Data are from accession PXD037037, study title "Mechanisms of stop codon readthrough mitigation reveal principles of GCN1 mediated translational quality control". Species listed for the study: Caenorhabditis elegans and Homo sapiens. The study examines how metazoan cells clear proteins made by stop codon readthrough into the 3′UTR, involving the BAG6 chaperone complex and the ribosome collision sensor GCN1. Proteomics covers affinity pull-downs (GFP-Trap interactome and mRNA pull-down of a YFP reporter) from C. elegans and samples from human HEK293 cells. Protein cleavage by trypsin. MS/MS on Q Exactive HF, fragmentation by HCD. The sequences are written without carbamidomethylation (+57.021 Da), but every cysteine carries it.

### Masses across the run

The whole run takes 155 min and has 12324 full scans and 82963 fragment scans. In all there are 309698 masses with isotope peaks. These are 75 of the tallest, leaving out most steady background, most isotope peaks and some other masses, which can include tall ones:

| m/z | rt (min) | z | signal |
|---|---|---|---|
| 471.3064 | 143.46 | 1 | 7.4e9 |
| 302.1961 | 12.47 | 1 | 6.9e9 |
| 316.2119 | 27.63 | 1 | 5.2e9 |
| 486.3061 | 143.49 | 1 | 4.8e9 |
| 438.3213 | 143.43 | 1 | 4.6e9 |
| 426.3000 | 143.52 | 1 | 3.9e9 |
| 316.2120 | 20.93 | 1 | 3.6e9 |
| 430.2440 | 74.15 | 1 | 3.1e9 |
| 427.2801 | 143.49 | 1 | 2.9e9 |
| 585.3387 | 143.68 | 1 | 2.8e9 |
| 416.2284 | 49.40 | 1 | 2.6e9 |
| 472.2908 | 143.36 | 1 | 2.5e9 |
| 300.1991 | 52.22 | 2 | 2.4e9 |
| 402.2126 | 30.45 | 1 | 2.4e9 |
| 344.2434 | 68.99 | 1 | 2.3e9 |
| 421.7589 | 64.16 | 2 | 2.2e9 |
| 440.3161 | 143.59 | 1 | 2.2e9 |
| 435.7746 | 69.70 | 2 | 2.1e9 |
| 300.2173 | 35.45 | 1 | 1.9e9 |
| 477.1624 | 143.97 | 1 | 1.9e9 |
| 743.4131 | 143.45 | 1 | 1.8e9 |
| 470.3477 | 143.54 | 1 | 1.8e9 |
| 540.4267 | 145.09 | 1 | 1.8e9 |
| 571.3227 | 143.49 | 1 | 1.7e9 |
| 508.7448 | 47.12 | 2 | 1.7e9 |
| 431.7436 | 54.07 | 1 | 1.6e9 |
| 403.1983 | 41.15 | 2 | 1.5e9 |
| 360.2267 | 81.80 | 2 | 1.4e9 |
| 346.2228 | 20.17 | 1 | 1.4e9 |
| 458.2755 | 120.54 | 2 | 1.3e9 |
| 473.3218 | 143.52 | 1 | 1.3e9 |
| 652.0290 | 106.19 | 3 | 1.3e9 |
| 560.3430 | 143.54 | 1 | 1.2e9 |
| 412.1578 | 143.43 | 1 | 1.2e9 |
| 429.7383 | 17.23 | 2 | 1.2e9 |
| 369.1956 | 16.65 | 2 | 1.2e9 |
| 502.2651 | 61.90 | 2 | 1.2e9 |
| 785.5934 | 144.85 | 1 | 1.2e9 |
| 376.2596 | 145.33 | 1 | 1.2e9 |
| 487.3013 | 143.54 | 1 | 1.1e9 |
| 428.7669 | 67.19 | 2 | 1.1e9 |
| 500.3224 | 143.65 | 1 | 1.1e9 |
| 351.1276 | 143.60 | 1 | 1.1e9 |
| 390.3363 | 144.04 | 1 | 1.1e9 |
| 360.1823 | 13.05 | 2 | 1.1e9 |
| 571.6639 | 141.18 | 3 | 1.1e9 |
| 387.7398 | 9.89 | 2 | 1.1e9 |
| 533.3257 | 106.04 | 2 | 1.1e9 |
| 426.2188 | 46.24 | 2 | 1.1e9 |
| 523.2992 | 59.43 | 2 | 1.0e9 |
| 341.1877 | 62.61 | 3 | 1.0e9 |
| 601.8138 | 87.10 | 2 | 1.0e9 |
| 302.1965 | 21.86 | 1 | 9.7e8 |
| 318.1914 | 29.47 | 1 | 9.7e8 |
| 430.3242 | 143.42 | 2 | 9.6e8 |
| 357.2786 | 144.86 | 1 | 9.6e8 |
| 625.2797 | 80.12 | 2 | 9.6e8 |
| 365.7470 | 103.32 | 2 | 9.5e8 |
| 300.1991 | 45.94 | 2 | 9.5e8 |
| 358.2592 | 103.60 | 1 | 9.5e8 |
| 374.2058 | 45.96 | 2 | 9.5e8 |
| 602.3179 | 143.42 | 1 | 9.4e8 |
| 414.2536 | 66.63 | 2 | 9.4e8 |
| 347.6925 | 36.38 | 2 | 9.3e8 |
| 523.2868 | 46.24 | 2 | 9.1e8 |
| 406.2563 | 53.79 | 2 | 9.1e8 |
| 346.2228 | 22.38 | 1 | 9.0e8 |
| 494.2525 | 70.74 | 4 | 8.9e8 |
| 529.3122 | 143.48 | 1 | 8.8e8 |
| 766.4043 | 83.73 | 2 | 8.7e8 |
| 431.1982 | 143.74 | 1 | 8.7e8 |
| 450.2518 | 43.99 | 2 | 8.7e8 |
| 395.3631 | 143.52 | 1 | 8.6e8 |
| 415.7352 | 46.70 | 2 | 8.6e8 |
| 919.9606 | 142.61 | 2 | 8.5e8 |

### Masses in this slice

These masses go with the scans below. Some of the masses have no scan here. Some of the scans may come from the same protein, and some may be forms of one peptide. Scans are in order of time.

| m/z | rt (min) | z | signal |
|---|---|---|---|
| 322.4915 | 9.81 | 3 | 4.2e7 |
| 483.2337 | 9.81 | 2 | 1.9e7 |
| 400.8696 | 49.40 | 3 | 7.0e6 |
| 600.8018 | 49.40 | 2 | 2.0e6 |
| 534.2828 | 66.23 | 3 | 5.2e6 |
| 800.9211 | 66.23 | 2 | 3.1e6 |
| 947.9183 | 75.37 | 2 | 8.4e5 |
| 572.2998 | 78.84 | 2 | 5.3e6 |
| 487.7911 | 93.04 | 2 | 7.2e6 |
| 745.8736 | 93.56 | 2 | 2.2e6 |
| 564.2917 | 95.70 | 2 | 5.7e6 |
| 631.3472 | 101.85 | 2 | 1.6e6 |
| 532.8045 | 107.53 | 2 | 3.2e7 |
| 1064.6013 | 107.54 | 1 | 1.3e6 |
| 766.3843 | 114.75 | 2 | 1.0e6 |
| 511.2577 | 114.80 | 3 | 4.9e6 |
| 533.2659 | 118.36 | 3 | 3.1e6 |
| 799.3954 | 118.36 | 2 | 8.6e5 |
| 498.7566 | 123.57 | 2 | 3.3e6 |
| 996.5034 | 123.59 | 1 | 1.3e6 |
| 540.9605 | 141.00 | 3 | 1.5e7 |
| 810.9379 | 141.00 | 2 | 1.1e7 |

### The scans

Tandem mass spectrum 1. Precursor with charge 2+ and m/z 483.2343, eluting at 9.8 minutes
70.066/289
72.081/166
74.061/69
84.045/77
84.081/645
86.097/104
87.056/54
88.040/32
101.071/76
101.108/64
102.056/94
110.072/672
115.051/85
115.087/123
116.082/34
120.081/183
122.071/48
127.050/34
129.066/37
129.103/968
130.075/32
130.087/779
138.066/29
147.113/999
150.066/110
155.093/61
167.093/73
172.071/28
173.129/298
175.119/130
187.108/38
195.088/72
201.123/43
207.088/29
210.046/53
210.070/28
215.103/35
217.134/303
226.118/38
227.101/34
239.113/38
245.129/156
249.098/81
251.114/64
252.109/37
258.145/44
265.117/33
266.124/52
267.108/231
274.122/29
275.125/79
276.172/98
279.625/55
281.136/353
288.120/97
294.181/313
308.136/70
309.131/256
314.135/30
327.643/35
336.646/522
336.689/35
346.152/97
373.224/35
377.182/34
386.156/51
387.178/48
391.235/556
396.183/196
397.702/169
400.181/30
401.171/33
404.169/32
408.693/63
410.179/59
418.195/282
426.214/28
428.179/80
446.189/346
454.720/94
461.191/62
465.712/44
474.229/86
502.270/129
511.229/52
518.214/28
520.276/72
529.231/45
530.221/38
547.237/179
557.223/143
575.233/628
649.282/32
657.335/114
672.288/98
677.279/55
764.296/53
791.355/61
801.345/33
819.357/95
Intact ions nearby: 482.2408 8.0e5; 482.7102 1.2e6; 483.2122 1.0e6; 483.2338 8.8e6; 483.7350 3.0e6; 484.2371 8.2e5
Fragment matches: 147.113: y1 | 294.181: y2 | 391.235: y3 | 520.276: y4 | 657.335: y5 | 397.702: y6^2 | 426.214: y7^2 | 454.720: y8^2 | 115.051: b2 | 172.071: b3 | 309.131: b4 | 446.189: b5 | 575.233: b6 | 288.120: b6^2 | 672.288: b7 | 336.646: b7^2 | 819.357: b8 | 410.179: b8^2 | 129.103: y1-H2O | 130.087: y1-NH3 | 276.172: y2-H2O | 373.224: y3-H2O | 502.270: y4-H2O | 428.179: b5-H2O | 557.223: b6-H2O | 327.643: b7-H2O^2 | 801.345: b8-H2O | 401.171: b8-H2O^2 | 87.056: a2 | 281.136: a4 | 418.195: a5 | 547.237: a6 | 791.355: a8 | 474.229: prec-H2O^2 | 167.093: internal-GH-CO | 195.088: internal-GH | 217.134: internal-PF-CO | 227.101: internal-EP | 239.113: internal-HE-CO | 245.129: internal-PF | 249.098: internal-HE-H2O | 252.109: internal-GGH | 267.108: internal-HE | 275.125: internal-HH | 386.156: internal-HHE-H2O | 404.169: internal-HHE | 461.191: internal-GHHE | 511.229: internal-HEPF | 70.066: imm. P | 84.045: imm. E-H2O | 84.081: imm. K-NH3 | 101.108: imm. K | 102.056: imm. E | 110.072: imm. H | 120.081: imm. F
Top hit: GGGHHEPFK [99%]

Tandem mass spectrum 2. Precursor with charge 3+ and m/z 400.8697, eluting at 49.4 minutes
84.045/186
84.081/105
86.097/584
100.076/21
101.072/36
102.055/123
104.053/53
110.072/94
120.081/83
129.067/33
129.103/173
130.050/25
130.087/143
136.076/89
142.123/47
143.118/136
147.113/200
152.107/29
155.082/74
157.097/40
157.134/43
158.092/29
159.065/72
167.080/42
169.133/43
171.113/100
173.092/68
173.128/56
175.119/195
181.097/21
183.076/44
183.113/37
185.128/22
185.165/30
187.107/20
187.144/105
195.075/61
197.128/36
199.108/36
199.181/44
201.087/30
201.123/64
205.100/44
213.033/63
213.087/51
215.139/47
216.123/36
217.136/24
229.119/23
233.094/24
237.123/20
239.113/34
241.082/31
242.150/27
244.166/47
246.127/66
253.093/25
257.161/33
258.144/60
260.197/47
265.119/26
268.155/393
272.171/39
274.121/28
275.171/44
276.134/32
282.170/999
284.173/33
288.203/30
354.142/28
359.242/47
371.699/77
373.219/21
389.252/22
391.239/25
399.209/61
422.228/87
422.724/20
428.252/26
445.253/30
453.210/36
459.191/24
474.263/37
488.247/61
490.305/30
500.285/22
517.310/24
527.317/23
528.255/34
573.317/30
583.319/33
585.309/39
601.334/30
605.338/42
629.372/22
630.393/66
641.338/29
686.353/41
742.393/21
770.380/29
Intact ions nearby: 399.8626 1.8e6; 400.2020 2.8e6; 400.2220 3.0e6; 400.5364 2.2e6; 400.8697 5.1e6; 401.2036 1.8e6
Fragment matches: 147.113: y1 | 260.197: y2 | 391.239: y3 | 490.305: y4 | 605.338: y5 | 742.393: y6 | 371.699: y6^2 | 422.228: y7^2 | 129.103: y1-H2O | 130.087: y1-NH3 | 241.082: b2-H2O | 102.055: a1 | 354.142: internal-THD | 453.210: internal-VTHD | 84.045: imm. E-H2O | 84.081: imm. K-NH3 | 86.097: imm. L/I | 104.053: imm. M | 110.072: imm. H
Top hit: EEVTHDVMIK [99%]

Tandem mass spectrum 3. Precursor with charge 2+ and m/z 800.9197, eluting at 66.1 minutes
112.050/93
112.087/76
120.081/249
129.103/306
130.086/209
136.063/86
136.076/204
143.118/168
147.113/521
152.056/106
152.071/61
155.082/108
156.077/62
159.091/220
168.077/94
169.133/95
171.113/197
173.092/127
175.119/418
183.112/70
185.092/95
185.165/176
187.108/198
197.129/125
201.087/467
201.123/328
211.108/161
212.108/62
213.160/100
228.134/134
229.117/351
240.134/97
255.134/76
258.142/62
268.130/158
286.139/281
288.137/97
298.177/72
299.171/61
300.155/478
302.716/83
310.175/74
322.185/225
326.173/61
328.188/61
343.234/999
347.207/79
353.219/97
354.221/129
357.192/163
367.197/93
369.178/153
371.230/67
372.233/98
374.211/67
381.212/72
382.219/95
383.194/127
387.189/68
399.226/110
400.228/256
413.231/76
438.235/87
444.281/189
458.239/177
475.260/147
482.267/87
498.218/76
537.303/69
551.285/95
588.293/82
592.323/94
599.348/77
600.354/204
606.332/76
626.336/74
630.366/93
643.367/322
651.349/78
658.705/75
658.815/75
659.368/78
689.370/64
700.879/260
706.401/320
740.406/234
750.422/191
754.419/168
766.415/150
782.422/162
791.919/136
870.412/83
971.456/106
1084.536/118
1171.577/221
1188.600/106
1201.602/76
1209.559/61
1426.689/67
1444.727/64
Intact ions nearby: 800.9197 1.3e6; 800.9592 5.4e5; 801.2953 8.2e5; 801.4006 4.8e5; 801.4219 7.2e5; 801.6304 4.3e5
Fragment matches: 175.119: y1 | 400.228: y3 | 643.367: y5 | 551.285: y9^2 | 1188.600: y10 | 651.349: y11^2 | 700.879: y12^2 | 201.087: b2 | 300.155: b3 | 413.231: b4 | 1201.602: b11 | 1426.689: b13 | 382.219: y3-H2O | 626.336: y5-NH3 | 870.412: y7-NH3 | 971.456: y8-NH3 | 1084.536: y9-NH3 | 1171.577: y10-NH3 | 482.267: b5-H2O | 173.092: a2 | 791.919: prec-H2O^2 | 112.087: imm. R-NH3
Top hit: AEVISLTEDSRPQR [99%]

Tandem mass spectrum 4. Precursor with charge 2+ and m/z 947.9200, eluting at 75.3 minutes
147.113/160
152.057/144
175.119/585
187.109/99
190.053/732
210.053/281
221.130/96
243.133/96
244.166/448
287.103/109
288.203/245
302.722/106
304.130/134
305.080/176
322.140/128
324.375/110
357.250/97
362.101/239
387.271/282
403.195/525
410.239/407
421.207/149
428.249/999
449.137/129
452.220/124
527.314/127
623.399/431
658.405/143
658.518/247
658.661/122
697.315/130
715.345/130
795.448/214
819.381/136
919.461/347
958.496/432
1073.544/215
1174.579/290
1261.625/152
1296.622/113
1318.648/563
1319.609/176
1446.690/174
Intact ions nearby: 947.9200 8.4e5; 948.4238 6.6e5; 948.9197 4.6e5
Fragment matches: 175.119: y1 | 288.203: y2 | 387.271: y3 | 623.399: y5 | 795.448: y7 | 1073.544: y9 | 1174.579: y10 | 1261.625: y11 | 1318.648: y12 | 1446.690: y13 | 190.053: b1 | 305.080: b2 | 362.101: b3 | 449.137: b4 | 715.345: y13-NH3^2
Top hit: [Acetyl]-M[Oxidation]DGSQGSTDYGDHVVLR [99%]

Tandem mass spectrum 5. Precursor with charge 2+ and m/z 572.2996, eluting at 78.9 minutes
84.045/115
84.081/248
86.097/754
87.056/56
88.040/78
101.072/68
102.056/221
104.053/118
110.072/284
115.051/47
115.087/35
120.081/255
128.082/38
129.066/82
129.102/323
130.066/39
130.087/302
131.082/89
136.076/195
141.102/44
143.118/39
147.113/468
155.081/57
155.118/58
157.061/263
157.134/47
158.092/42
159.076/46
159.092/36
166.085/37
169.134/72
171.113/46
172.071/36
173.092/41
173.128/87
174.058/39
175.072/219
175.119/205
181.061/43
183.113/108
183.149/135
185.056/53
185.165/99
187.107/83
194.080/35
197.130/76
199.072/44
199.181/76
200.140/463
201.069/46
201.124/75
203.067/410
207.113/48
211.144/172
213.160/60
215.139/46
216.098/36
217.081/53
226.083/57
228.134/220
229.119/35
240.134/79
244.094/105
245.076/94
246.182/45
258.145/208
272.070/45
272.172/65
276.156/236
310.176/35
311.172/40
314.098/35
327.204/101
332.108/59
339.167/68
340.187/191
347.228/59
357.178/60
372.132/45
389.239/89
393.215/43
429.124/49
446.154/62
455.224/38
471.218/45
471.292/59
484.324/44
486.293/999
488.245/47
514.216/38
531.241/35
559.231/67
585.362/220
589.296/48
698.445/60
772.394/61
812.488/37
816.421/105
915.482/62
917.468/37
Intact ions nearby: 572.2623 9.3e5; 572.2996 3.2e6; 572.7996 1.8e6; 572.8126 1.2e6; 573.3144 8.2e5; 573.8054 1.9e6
Fragment matches: 147.113: y1 | 276.156: y2 | 389.239: y3 | 486.293: y4 | 585.362: y5 | 698.445: y6 | 812.488: y7 | 203.067: b2 | 332.108: b3 | 446.154: b4 | 559.231: b5 | 129.102: y1-H2O | 130.087: y1-NH3 | 258.145: y2-H2O | 185.056: b2-H2O | 314.098: b3-H2O | 429.124: b4-NH3 | 175.072: a2 | 531.241: a5 | 327.204: internal-NLV | 339.167: internal-ENL-H2O | 340.187: internal-PLE | 357.178: internal-ENL | 84.045: imm. E-H2O | 84.081: imm. K-NH3 | 86.097: imm. L/I | 87.056: imm. N | 88.040: imm. D | 102.056: imm. E
Top hit: SDENLVPLEK [99%]

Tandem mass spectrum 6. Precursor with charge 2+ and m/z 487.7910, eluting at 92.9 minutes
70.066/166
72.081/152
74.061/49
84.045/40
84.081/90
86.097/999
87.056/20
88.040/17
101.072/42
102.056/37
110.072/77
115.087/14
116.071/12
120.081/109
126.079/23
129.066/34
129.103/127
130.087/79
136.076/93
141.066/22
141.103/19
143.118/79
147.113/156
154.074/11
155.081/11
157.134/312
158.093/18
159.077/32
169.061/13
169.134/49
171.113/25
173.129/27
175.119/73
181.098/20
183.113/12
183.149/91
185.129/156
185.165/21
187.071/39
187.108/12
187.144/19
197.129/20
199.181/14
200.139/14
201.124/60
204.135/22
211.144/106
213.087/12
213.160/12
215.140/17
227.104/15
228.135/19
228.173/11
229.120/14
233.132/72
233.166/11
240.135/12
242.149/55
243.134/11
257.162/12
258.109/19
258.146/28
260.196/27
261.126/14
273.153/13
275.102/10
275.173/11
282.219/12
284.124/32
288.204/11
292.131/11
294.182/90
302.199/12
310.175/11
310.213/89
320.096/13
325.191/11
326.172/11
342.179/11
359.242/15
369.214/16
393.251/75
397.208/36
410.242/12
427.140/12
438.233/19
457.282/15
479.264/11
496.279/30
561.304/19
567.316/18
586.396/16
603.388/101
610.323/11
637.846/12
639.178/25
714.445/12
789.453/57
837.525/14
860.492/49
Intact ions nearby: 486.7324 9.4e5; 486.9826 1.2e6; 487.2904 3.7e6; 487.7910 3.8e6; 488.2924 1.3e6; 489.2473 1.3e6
Fragment matches: 147.113: y1 | 294.182: y2 | 393.251: y3 | 603.388: y5 | 302.199: y5^2 | 789.453: y7 | 860.492: y8 | 185.129: b2 | 242.149: b3 | 129.103: y1-H2O | 130.087: y1-NH3 | 157.134: a2 | 101.072: internal-AG-CO | 129.066: internal-AG | 159.077: internal-GE-CO | 169.061: internal-GE-H2O | 183.149: internal-PI-CO | 185.165: internal-IV-CO | 187.071: internal-GE | 211.144: internal-PI | 213.160: internal-IV | 227.104: internal-EP | 258.109: internal-AGE | 284.124: internal-GEP | 310.213: internal-PIV | 397.208: internal-GEPI | 457.282: internal-PIVF | 70.066: imm. P | 72.081: imm. V | 84.045: imm. E-H2O | 84.081: imm. K-NH3 | 86.097: imm. L/I | 102.056: imm. E | 120.081: imm. F
Top hit: LAGEPIVFK picked at isotope +1 [99%]

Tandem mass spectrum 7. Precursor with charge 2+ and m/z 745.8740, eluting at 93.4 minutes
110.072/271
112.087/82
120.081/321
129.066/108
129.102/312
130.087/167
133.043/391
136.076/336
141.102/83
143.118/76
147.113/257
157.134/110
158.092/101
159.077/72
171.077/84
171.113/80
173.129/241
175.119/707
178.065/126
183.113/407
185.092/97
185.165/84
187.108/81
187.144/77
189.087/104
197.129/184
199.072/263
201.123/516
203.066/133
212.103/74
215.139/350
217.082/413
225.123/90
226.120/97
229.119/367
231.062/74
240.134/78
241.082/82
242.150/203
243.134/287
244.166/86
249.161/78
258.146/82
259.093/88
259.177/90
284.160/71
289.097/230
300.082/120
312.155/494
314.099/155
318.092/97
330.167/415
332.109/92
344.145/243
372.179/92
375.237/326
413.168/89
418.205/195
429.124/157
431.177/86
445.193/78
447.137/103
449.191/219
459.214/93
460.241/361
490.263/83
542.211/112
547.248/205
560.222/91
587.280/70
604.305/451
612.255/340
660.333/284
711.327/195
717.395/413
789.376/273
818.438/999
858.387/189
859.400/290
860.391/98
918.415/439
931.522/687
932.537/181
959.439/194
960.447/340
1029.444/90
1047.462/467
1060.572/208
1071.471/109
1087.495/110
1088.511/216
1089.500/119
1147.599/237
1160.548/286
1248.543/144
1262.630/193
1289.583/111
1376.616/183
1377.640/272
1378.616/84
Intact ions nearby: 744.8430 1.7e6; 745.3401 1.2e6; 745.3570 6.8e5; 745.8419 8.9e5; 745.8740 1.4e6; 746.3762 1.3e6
Fragment matches: 175.119: y1 | 375.237: y3 | 490.263: y4 | 604.305: y5 | 717.395: y6 | 818.438: y7 | 931.522: y8 | 1060.572: y9 | 1147.599: y10 | 1262.630: y11 | 1377.640: y12 | 229.119: b2 | 344.145: b3 | 431.177: b4 | 560.222: b5 | 158.092: y1-NH3 | 587.280: y5-NH3 | 413.168: b4-H2O | 542.211: b5-H2O | 201.123: a2 | 300.082: internal-DDS-H2O | 314.099: internal-DSE-H2O | 318.092: internal-DDS | 332.109: internal-DSE | 445.193: internal-DSEL | 447.137: internal-DDSE | 112.087: imm. R-NH3
Top hit: LDDSELTINDTVR [99%]
Likely co-fragmented peptide: ISELEEELENER, 2+, precursor 745.36. Ions: 330.167: b3 | 418.205: y3 | 547.248: y4 | 660.333: y5 | 789.376: y6 | 918.415: y7 | 1047.462: y8 | 1160.548: y9 | 1289.583: y10 | 1376.616: y11

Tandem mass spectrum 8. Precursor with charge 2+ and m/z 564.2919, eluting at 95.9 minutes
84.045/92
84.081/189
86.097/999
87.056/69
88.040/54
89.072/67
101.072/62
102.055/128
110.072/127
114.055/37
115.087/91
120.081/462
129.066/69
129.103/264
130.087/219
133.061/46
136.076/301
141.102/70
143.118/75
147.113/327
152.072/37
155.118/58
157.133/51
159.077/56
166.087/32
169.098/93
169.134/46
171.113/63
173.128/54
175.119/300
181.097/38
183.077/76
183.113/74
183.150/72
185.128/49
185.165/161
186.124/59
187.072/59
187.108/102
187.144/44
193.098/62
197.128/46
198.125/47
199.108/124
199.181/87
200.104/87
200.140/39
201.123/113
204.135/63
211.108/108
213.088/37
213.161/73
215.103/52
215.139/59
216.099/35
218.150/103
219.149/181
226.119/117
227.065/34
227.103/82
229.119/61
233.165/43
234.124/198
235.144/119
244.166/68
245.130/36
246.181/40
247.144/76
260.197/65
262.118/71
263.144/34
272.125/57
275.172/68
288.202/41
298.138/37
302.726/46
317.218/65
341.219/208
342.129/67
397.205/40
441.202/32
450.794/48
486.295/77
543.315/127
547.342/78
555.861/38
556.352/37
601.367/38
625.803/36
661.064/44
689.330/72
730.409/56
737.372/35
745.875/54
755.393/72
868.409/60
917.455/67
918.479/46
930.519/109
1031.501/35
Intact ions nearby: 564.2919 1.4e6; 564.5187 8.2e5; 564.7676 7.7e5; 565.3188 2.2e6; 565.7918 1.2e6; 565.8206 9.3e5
Fragment matches: -
Top hit: unknown

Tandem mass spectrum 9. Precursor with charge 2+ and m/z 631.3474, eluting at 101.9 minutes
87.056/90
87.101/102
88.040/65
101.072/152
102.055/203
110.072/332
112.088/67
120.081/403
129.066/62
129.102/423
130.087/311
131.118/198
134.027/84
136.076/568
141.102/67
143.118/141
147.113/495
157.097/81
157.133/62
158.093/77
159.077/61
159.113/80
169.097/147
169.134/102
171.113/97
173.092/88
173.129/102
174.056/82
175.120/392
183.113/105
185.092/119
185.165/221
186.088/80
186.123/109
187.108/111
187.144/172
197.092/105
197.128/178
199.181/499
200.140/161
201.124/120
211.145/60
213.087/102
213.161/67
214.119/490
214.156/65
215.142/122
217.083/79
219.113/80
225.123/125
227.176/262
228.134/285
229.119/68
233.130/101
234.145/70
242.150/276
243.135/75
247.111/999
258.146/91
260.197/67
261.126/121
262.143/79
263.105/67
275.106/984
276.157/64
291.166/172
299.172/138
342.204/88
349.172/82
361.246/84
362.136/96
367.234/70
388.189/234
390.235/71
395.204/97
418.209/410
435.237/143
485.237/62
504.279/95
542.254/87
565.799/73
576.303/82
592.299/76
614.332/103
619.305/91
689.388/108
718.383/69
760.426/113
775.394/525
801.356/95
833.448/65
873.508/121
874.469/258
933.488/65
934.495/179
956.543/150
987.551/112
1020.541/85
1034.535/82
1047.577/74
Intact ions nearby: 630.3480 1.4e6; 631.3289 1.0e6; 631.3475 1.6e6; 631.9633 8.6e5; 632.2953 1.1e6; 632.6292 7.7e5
Fragment matches: 147.113: y1 | 262.143: y2 | 349.172: y3 | 576.303: y5 | 689.388: y6 | 760.426: y7 | 873.508: y8 | 1020.541: y9 | 242.150: b2 | 129.102: y1-H2O | 130.087: y1-NH3 | 956.543: y9-CH4SO | 565.799: y10-H2O^2 | 225.123: b2-NH3 | 485.237: b4-NH3 | 214.156: a2 | 87.056: imm. N | 88.040: imm. D | 101.072: imm. Q
Top hit: LQM[Oxidation]LALNLSDK [90%]

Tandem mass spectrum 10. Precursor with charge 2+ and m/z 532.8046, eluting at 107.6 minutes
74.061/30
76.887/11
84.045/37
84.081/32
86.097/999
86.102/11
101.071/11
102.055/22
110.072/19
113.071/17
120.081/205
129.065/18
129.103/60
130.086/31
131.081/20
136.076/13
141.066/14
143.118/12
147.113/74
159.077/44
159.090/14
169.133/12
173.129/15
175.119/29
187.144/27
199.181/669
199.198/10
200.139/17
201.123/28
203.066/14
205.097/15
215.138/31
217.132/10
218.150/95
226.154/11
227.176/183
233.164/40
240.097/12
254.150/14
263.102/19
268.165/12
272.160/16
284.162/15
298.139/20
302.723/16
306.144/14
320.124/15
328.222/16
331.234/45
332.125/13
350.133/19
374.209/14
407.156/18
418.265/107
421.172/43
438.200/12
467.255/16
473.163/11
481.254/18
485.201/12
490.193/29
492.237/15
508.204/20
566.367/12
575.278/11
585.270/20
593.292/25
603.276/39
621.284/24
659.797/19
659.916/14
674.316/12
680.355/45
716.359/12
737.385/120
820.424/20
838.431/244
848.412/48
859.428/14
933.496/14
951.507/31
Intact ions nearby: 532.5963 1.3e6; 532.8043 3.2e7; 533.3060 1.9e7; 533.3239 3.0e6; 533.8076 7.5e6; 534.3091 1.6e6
Fragment matches: 147.113: y1 | 218.150: y2 | 331.234: y3 | 418.265: y4 | 680.355: y6 | 737.385: y7 | 838.431: y8 | 951.507: y9 | 227.176: b2 | 328.222: b3 | 129.103: y1-H2O | 130.086: y1-NH3 | 200.139: y2-H2O | 201.123: y2-NH3 | 820.424: y8-H2O | 933.496: y9-H2O | 467.255: y9-H2O^2 | 716.359: b7-H2O | 199.181: a2 | 131.081: internal-TG-CO | 141.066: internal-TG-H2O | 159.077: internal-TG | 187.144: internal-LT-CO | 203.066: internal-DS | 205.097: internal-GF | 215.138: internal-LT | 254.150: internal-LTG-H2O | 263.102: internal-FD | 272.160: internal-LTG | 306.144: internal-TGF | 320.124: internal-GFD | 332.125: internal-FDS-H2O | 350.133: internal-FDS | 407.156: internal-GFDS | 421.172: internal-TGFD | 74.061: imm. T | 84.081: imm. K-NH3 | 86.097: imm. L/I | 120.081: imm. F
Top hit: LLTGFDSLAK [99%]

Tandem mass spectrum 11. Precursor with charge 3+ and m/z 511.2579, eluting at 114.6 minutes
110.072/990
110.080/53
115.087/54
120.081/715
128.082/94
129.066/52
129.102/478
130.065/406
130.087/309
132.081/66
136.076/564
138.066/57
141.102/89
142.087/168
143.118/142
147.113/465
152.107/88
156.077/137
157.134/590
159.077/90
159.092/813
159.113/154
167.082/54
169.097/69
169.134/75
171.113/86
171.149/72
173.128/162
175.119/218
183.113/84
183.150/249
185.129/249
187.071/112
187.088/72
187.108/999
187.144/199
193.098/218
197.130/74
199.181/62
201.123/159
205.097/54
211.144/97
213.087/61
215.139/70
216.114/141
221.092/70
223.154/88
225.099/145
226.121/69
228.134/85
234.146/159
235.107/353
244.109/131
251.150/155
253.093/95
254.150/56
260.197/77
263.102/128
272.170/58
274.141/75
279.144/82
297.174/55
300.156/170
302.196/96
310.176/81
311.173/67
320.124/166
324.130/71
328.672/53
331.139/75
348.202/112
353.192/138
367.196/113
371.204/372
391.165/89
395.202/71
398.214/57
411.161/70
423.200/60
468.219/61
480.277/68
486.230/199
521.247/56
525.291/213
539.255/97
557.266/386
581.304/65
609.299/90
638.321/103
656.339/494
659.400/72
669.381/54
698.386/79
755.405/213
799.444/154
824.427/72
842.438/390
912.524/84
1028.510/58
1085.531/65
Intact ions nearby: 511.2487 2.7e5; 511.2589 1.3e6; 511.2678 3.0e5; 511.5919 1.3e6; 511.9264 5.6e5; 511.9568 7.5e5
Fragment matches: 147.113: y1 | 234.146: y2 | 371.204: y3 | 486.230: y4 | 557.266: y5 | 656.339: y6 | 328.672: y6^2 | 755.405: y7 | 842.438: y8 | 1028.510: y9 | 1085.531: y10 | 185.129: b2 | 300.156: b3 | 129.102: y1-H2O | 130.087: y1-NH3 | 353.192: y3-H2O | 468.219: y4-H2O | 235.107: y4-NH3^2 | 539.255: y5-H2O | 638.321: y6-H2O | 824.427: y8-H2O | 157.134: a2 | 143.118: internal-VA-CO | 159.077: internal-AD-CO | 159.113: internal-SV-CO | 169.097: internal-SV-H2O | 171.113: internal-VA | 187.071: internal-AD | 187.108: internal-SV | 205.097: internal-FG | 216.114: internal-GW-CO | 225.099: internal-HS | 244.109: internal-GW | 253.093: internal-DH | 263.102: internal-DF | 320.124: internal-DFG | 324.130: internal-ADH | 331.139: internal-GWS | 411.161: internal-ADHS | 423.200: internal-VADH | 110.072: imm. H | 120.081: imm. F | 159.092: imm. W
Top hit: LADFGWSVVADHSK [99%]

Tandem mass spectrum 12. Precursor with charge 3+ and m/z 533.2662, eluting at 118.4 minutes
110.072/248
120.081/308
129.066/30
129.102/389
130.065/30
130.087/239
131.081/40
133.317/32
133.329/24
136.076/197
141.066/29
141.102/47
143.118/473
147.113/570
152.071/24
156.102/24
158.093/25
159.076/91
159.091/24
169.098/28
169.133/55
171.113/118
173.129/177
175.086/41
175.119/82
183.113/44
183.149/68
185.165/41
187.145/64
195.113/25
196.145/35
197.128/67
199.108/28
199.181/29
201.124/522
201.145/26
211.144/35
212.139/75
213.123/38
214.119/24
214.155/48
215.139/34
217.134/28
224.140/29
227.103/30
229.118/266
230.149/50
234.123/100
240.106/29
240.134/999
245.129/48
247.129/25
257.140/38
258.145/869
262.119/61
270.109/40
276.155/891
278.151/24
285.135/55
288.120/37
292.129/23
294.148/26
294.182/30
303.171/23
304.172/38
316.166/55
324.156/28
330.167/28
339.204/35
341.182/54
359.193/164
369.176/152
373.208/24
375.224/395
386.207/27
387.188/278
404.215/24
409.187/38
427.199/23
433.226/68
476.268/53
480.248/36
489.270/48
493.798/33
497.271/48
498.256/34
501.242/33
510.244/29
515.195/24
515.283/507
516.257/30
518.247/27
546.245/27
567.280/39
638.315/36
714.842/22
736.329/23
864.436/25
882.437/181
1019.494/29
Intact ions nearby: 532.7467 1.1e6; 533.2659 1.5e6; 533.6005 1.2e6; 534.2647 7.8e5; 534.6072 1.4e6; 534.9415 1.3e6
Fragment matches: 147.113: y1 | 276.155: y2 | 404.215: y3 | 567.280: y4 | 638.315: y5 | 882.437: y7 | 1019.494: y8 | 171.113: b2 | 516.257: b9^2 | 129.102: y1-H2O | 130.087: y1-NH3 | 258.145: y2-H2O | 386.207: y3-H2O | 387.188: y3-NH3 | 501.242: y8-H2O^2 | 143.118: a2 | 214.119: internal-VN | 217.134: internal-PF-CO | 234.123: internal-NF-CO | 245.129: internal-PF | 257.140: internal-FH-CO | 262.119: internal-NF | 285.135: internal-FH | 292.129: internal-YQ | 316.166: internal-PFA | 409.187: internal-NFF | 546.245: internal-NFFH | 736.329: internal-PFAYQE | 110.072: imm. H | 120.081: imm. F | 136.076: imm. Y
Top hit: AVNFFHPFAYQEK [99%]

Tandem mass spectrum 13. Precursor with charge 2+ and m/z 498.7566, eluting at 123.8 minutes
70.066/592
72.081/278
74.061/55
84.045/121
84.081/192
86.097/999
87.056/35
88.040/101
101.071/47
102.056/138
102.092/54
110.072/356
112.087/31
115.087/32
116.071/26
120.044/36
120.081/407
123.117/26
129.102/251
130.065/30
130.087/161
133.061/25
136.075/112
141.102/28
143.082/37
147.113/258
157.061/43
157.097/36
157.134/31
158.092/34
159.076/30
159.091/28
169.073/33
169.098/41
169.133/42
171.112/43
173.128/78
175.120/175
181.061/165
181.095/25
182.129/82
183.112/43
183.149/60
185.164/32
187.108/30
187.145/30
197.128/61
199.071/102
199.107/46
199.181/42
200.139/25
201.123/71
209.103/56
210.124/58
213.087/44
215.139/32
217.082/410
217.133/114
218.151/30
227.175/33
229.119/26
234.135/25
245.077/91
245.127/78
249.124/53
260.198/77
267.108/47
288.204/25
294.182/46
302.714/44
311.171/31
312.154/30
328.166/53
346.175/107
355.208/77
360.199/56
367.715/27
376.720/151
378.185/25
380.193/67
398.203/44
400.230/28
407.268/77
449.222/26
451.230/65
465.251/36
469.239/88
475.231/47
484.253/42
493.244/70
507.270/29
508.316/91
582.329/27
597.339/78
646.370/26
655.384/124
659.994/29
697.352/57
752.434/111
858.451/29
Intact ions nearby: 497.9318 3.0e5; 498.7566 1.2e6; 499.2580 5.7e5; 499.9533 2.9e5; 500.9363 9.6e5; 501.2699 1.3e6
Fragment matches: 147.113: y1 | 260.198: y2 | 407.268: y3 | 508.316: y4 | 655.384: y5 | 752.434: y6 | 376.720: y6^2 | 245.077: b2 | 129.102: y1-H2O | 130.087: y1-NH3 | 367.715: y6-H2O^2 | 88.040: a1 | 217.082: a2 | 217.133: internal-PF-CO | 245.127: internal-PF | 249.124: internal-FT | 328.166: internal-PFT-H2O | 346.175: internal-PFT | 493.244: internal-PFTF | 70.066: imm. P | 74.061: imm. T | 84.045: imm. E-H2O | 84.081: imm. K-NH3 | 86.097: imm. L/I | 102.056: imm. E | 120.081: imm. F
Top hit: DEPFTFLK [98%]

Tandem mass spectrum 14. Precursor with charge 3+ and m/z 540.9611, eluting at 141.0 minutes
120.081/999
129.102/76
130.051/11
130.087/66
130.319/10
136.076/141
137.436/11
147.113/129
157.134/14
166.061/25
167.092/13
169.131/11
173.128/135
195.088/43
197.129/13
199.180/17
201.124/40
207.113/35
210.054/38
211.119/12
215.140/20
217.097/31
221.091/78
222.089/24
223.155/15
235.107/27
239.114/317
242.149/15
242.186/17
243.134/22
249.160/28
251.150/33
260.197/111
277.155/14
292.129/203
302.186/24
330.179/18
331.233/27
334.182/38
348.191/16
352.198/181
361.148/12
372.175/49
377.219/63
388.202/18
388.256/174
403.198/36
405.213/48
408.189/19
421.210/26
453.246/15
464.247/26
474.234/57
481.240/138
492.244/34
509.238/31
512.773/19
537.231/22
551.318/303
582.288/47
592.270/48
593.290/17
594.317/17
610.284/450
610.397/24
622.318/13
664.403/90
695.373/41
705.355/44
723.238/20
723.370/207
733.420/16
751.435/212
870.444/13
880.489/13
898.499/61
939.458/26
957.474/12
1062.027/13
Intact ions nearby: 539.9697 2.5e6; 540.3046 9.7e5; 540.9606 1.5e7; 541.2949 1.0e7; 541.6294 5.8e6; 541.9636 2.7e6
Fragment matches: 147.113: y1 | 260.197: y2 | 331.233: y3 | 388.256: y4 | 551.318: y5 | 664.403: y6 | 751.435: y7 | 898.499: y8 | 239.114: b2 | 352.198: b3 | 481.240: b4 | 610.284: b5 | 723.370: b6 | 870.444: b7 | 957.474: b8 | 129.102: y1-H2O | 130.087: y1-NH3 | 242.186: y2-H2O | 733.420: y7-H2O | 880.489: y8-H2O | 592.270: b5-H2O | 705.355: b6-H2O | 939.458: b8-H2O | 211.119: a2 | 453.246: a4 | 582.288: a5 | 695.373: a6 | 173.128: internal-SI-CO | 201.124: internal-SI | 207.113: internal-FS-CO | 215.140: internal-LE-CO | 217.097: internal-FS-H2O | 221.091: internal-YG | 223.155: internal-HL-CO | 235.107: internal-FS | 242.149: internal-GAI | 243.134: internal-LE | 249.160: internal-IY-CO | 251.150: internal-HL | 277.155: internal-IY | 292.129: internal-YGA | 330.179: internal-IFS-H2O | 348.191: internal-IFS | 372.175: internal-LEE | 405.213: internal-IYGA | 421.210: internal-SIYG | 509.238: internal-HLEE | 120.081: imm. F | 136.076: imm. Y
Top hit: THLEEIFSIYGAIK [99%]

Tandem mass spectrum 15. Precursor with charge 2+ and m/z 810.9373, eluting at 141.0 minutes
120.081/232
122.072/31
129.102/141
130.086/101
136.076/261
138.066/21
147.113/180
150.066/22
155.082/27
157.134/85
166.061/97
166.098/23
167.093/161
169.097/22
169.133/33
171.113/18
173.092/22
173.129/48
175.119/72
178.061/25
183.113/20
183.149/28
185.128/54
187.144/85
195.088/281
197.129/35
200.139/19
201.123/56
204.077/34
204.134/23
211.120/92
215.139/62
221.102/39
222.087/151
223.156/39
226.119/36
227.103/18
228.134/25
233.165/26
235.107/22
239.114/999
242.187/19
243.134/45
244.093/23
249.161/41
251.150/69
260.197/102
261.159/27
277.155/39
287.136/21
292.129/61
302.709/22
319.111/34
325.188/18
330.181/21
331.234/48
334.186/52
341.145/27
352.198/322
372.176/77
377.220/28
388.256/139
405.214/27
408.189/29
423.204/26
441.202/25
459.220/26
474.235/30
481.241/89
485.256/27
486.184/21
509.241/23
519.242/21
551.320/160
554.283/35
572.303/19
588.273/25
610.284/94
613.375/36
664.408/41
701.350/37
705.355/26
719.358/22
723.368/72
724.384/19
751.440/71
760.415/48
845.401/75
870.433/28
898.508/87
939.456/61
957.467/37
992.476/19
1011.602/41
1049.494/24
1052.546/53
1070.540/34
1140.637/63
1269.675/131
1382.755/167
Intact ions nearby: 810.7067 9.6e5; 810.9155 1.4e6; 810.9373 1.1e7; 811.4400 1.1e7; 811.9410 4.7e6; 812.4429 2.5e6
The same neutral mass as scan 14, at another charge and at about the same time. The peaks in common include scan 14's y1, y2, y3, y4, y5, y6, y7 and y8.
Fragment matches: 147.113: y1 | 260.197: y2 | 331.234: y3 | 388.256: y4 | 551.320: y5 | 664.408: y6 | 751.440: y7 | 898.508: y8 | 1140.637: y10 | 1269.675: y11 | 1382.755: y12 | 760.415: y13^2 | 239.114: b2 | 352.198: b3 | 481.241: b4 | 610.284: b5 | 723.368: b6 | 870.433: b7 | 957.467: b8 | 129.102: y1-H2O | 130.086: y1-NH3 | 242.187: y2-H2O | 221.102: b2-H2O | 334.186: b3-H2O | 705.355: b6-H2O | 939.456: b8-H2O | 1052.546: b9-H2O | 211.120: a2 | 157.134: internal-AI-CO | 173.129: internal-SI-CO | 183.113: internal-SI-H2O | 185.128: internal-AI | 201.123: internal-SI | 215.139: internal-LE-CO | 223.156: internal-HL-CO | 233.165: internal-IF-CO | 235.107: internal-FS | 243.134: internal-LE | 249.161: internal-IY-CO | 251.150: internal-HL | 261.159: internal-IF | 277.155: internal-IY | 292.129: internal-YGA | 372.176: internal-LEE | 405.214: internal-IYGA | 519.242: internal-EEIF | 120.081: imm. F | 136.076: imm. Y
Top hit: THLEEIFSIYGAIK [99%]

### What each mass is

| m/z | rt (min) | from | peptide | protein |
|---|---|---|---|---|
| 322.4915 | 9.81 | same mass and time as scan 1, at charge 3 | GGGHHEPFK | ndub-3 |
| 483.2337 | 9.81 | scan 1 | GGGHHEPFK | ndub-3 |
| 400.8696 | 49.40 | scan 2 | EEVTHDVMIK | eif-3.C |
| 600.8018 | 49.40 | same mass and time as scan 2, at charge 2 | EEVTHDVMIK | eif-3.C |
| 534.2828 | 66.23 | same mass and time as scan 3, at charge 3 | AEVISLTEDSRPQR | air-1 |
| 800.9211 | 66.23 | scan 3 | AEVISLTEDSRPQR | air-1 |
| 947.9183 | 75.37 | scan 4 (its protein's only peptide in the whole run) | [Acetyl]-M[Oxidation]DGSQGSTDYGDHVVLR | dkf-1 (rests on one peptide) |
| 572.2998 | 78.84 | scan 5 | SDENLVPLEK | nsun-2 |
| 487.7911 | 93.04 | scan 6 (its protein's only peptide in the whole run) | LAGEPIVFK picked at isotope +1 | SCRM-4 (rests on one peptide) |
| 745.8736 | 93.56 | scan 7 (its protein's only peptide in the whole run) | LDDSELTINDTVR | bir-1 (rests on one peptide) |
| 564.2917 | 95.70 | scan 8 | unlabelled | - |
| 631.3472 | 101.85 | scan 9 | LQM[Oxidation]LALNLSDK | eif-3.C |
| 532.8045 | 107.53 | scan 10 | LLTGFDSLAK | eif-3.C |
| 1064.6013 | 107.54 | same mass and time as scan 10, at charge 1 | LLTGFDSLAK | eif-3.C |
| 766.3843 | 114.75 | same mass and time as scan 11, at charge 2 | LADFGWSVVADHSK | air-1 |
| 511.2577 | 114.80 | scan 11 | LADFGWSVVADHSK | air-1 |
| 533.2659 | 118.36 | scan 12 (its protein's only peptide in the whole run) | AVNFFHPFAYQEK | B0361.9 (rests on one peptide) |
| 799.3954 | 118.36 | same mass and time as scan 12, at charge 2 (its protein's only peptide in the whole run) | AVNFFHPFAYQEK | B0361.9 (rests on one peptide) |
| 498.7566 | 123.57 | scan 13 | DEPFTFLK | nsun-2 |
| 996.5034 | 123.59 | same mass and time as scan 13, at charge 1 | DEPFTFLK | nsun-2 |
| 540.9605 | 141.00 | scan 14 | THLEEIFSIYGAIK | rnp-5 |
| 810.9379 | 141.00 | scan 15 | THLEEIFSIYGAIK | rnp-5 |

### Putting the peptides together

- Scans 2, 9 and 10: 3 peptides of Eukaryotic translation initiation factor 3 subunit C (eif-3.C, O02328). These scans cover residues 81-90, 297-306 and 809-819 of its 898 residues.
- Scans 3 and 11: 2 peptides of Aurora kinase (air-1, G5EDL3). These scans cover residues 16-29 and 185-198 of its 326 residues.
- Scans 5 and 13: 2 peptides of tRNA (cytosine(34)-C(5))-methyltransferase (nsun-2, Q9BL15). These scans cover residues 442-449 and 560-569 of its 684 residues.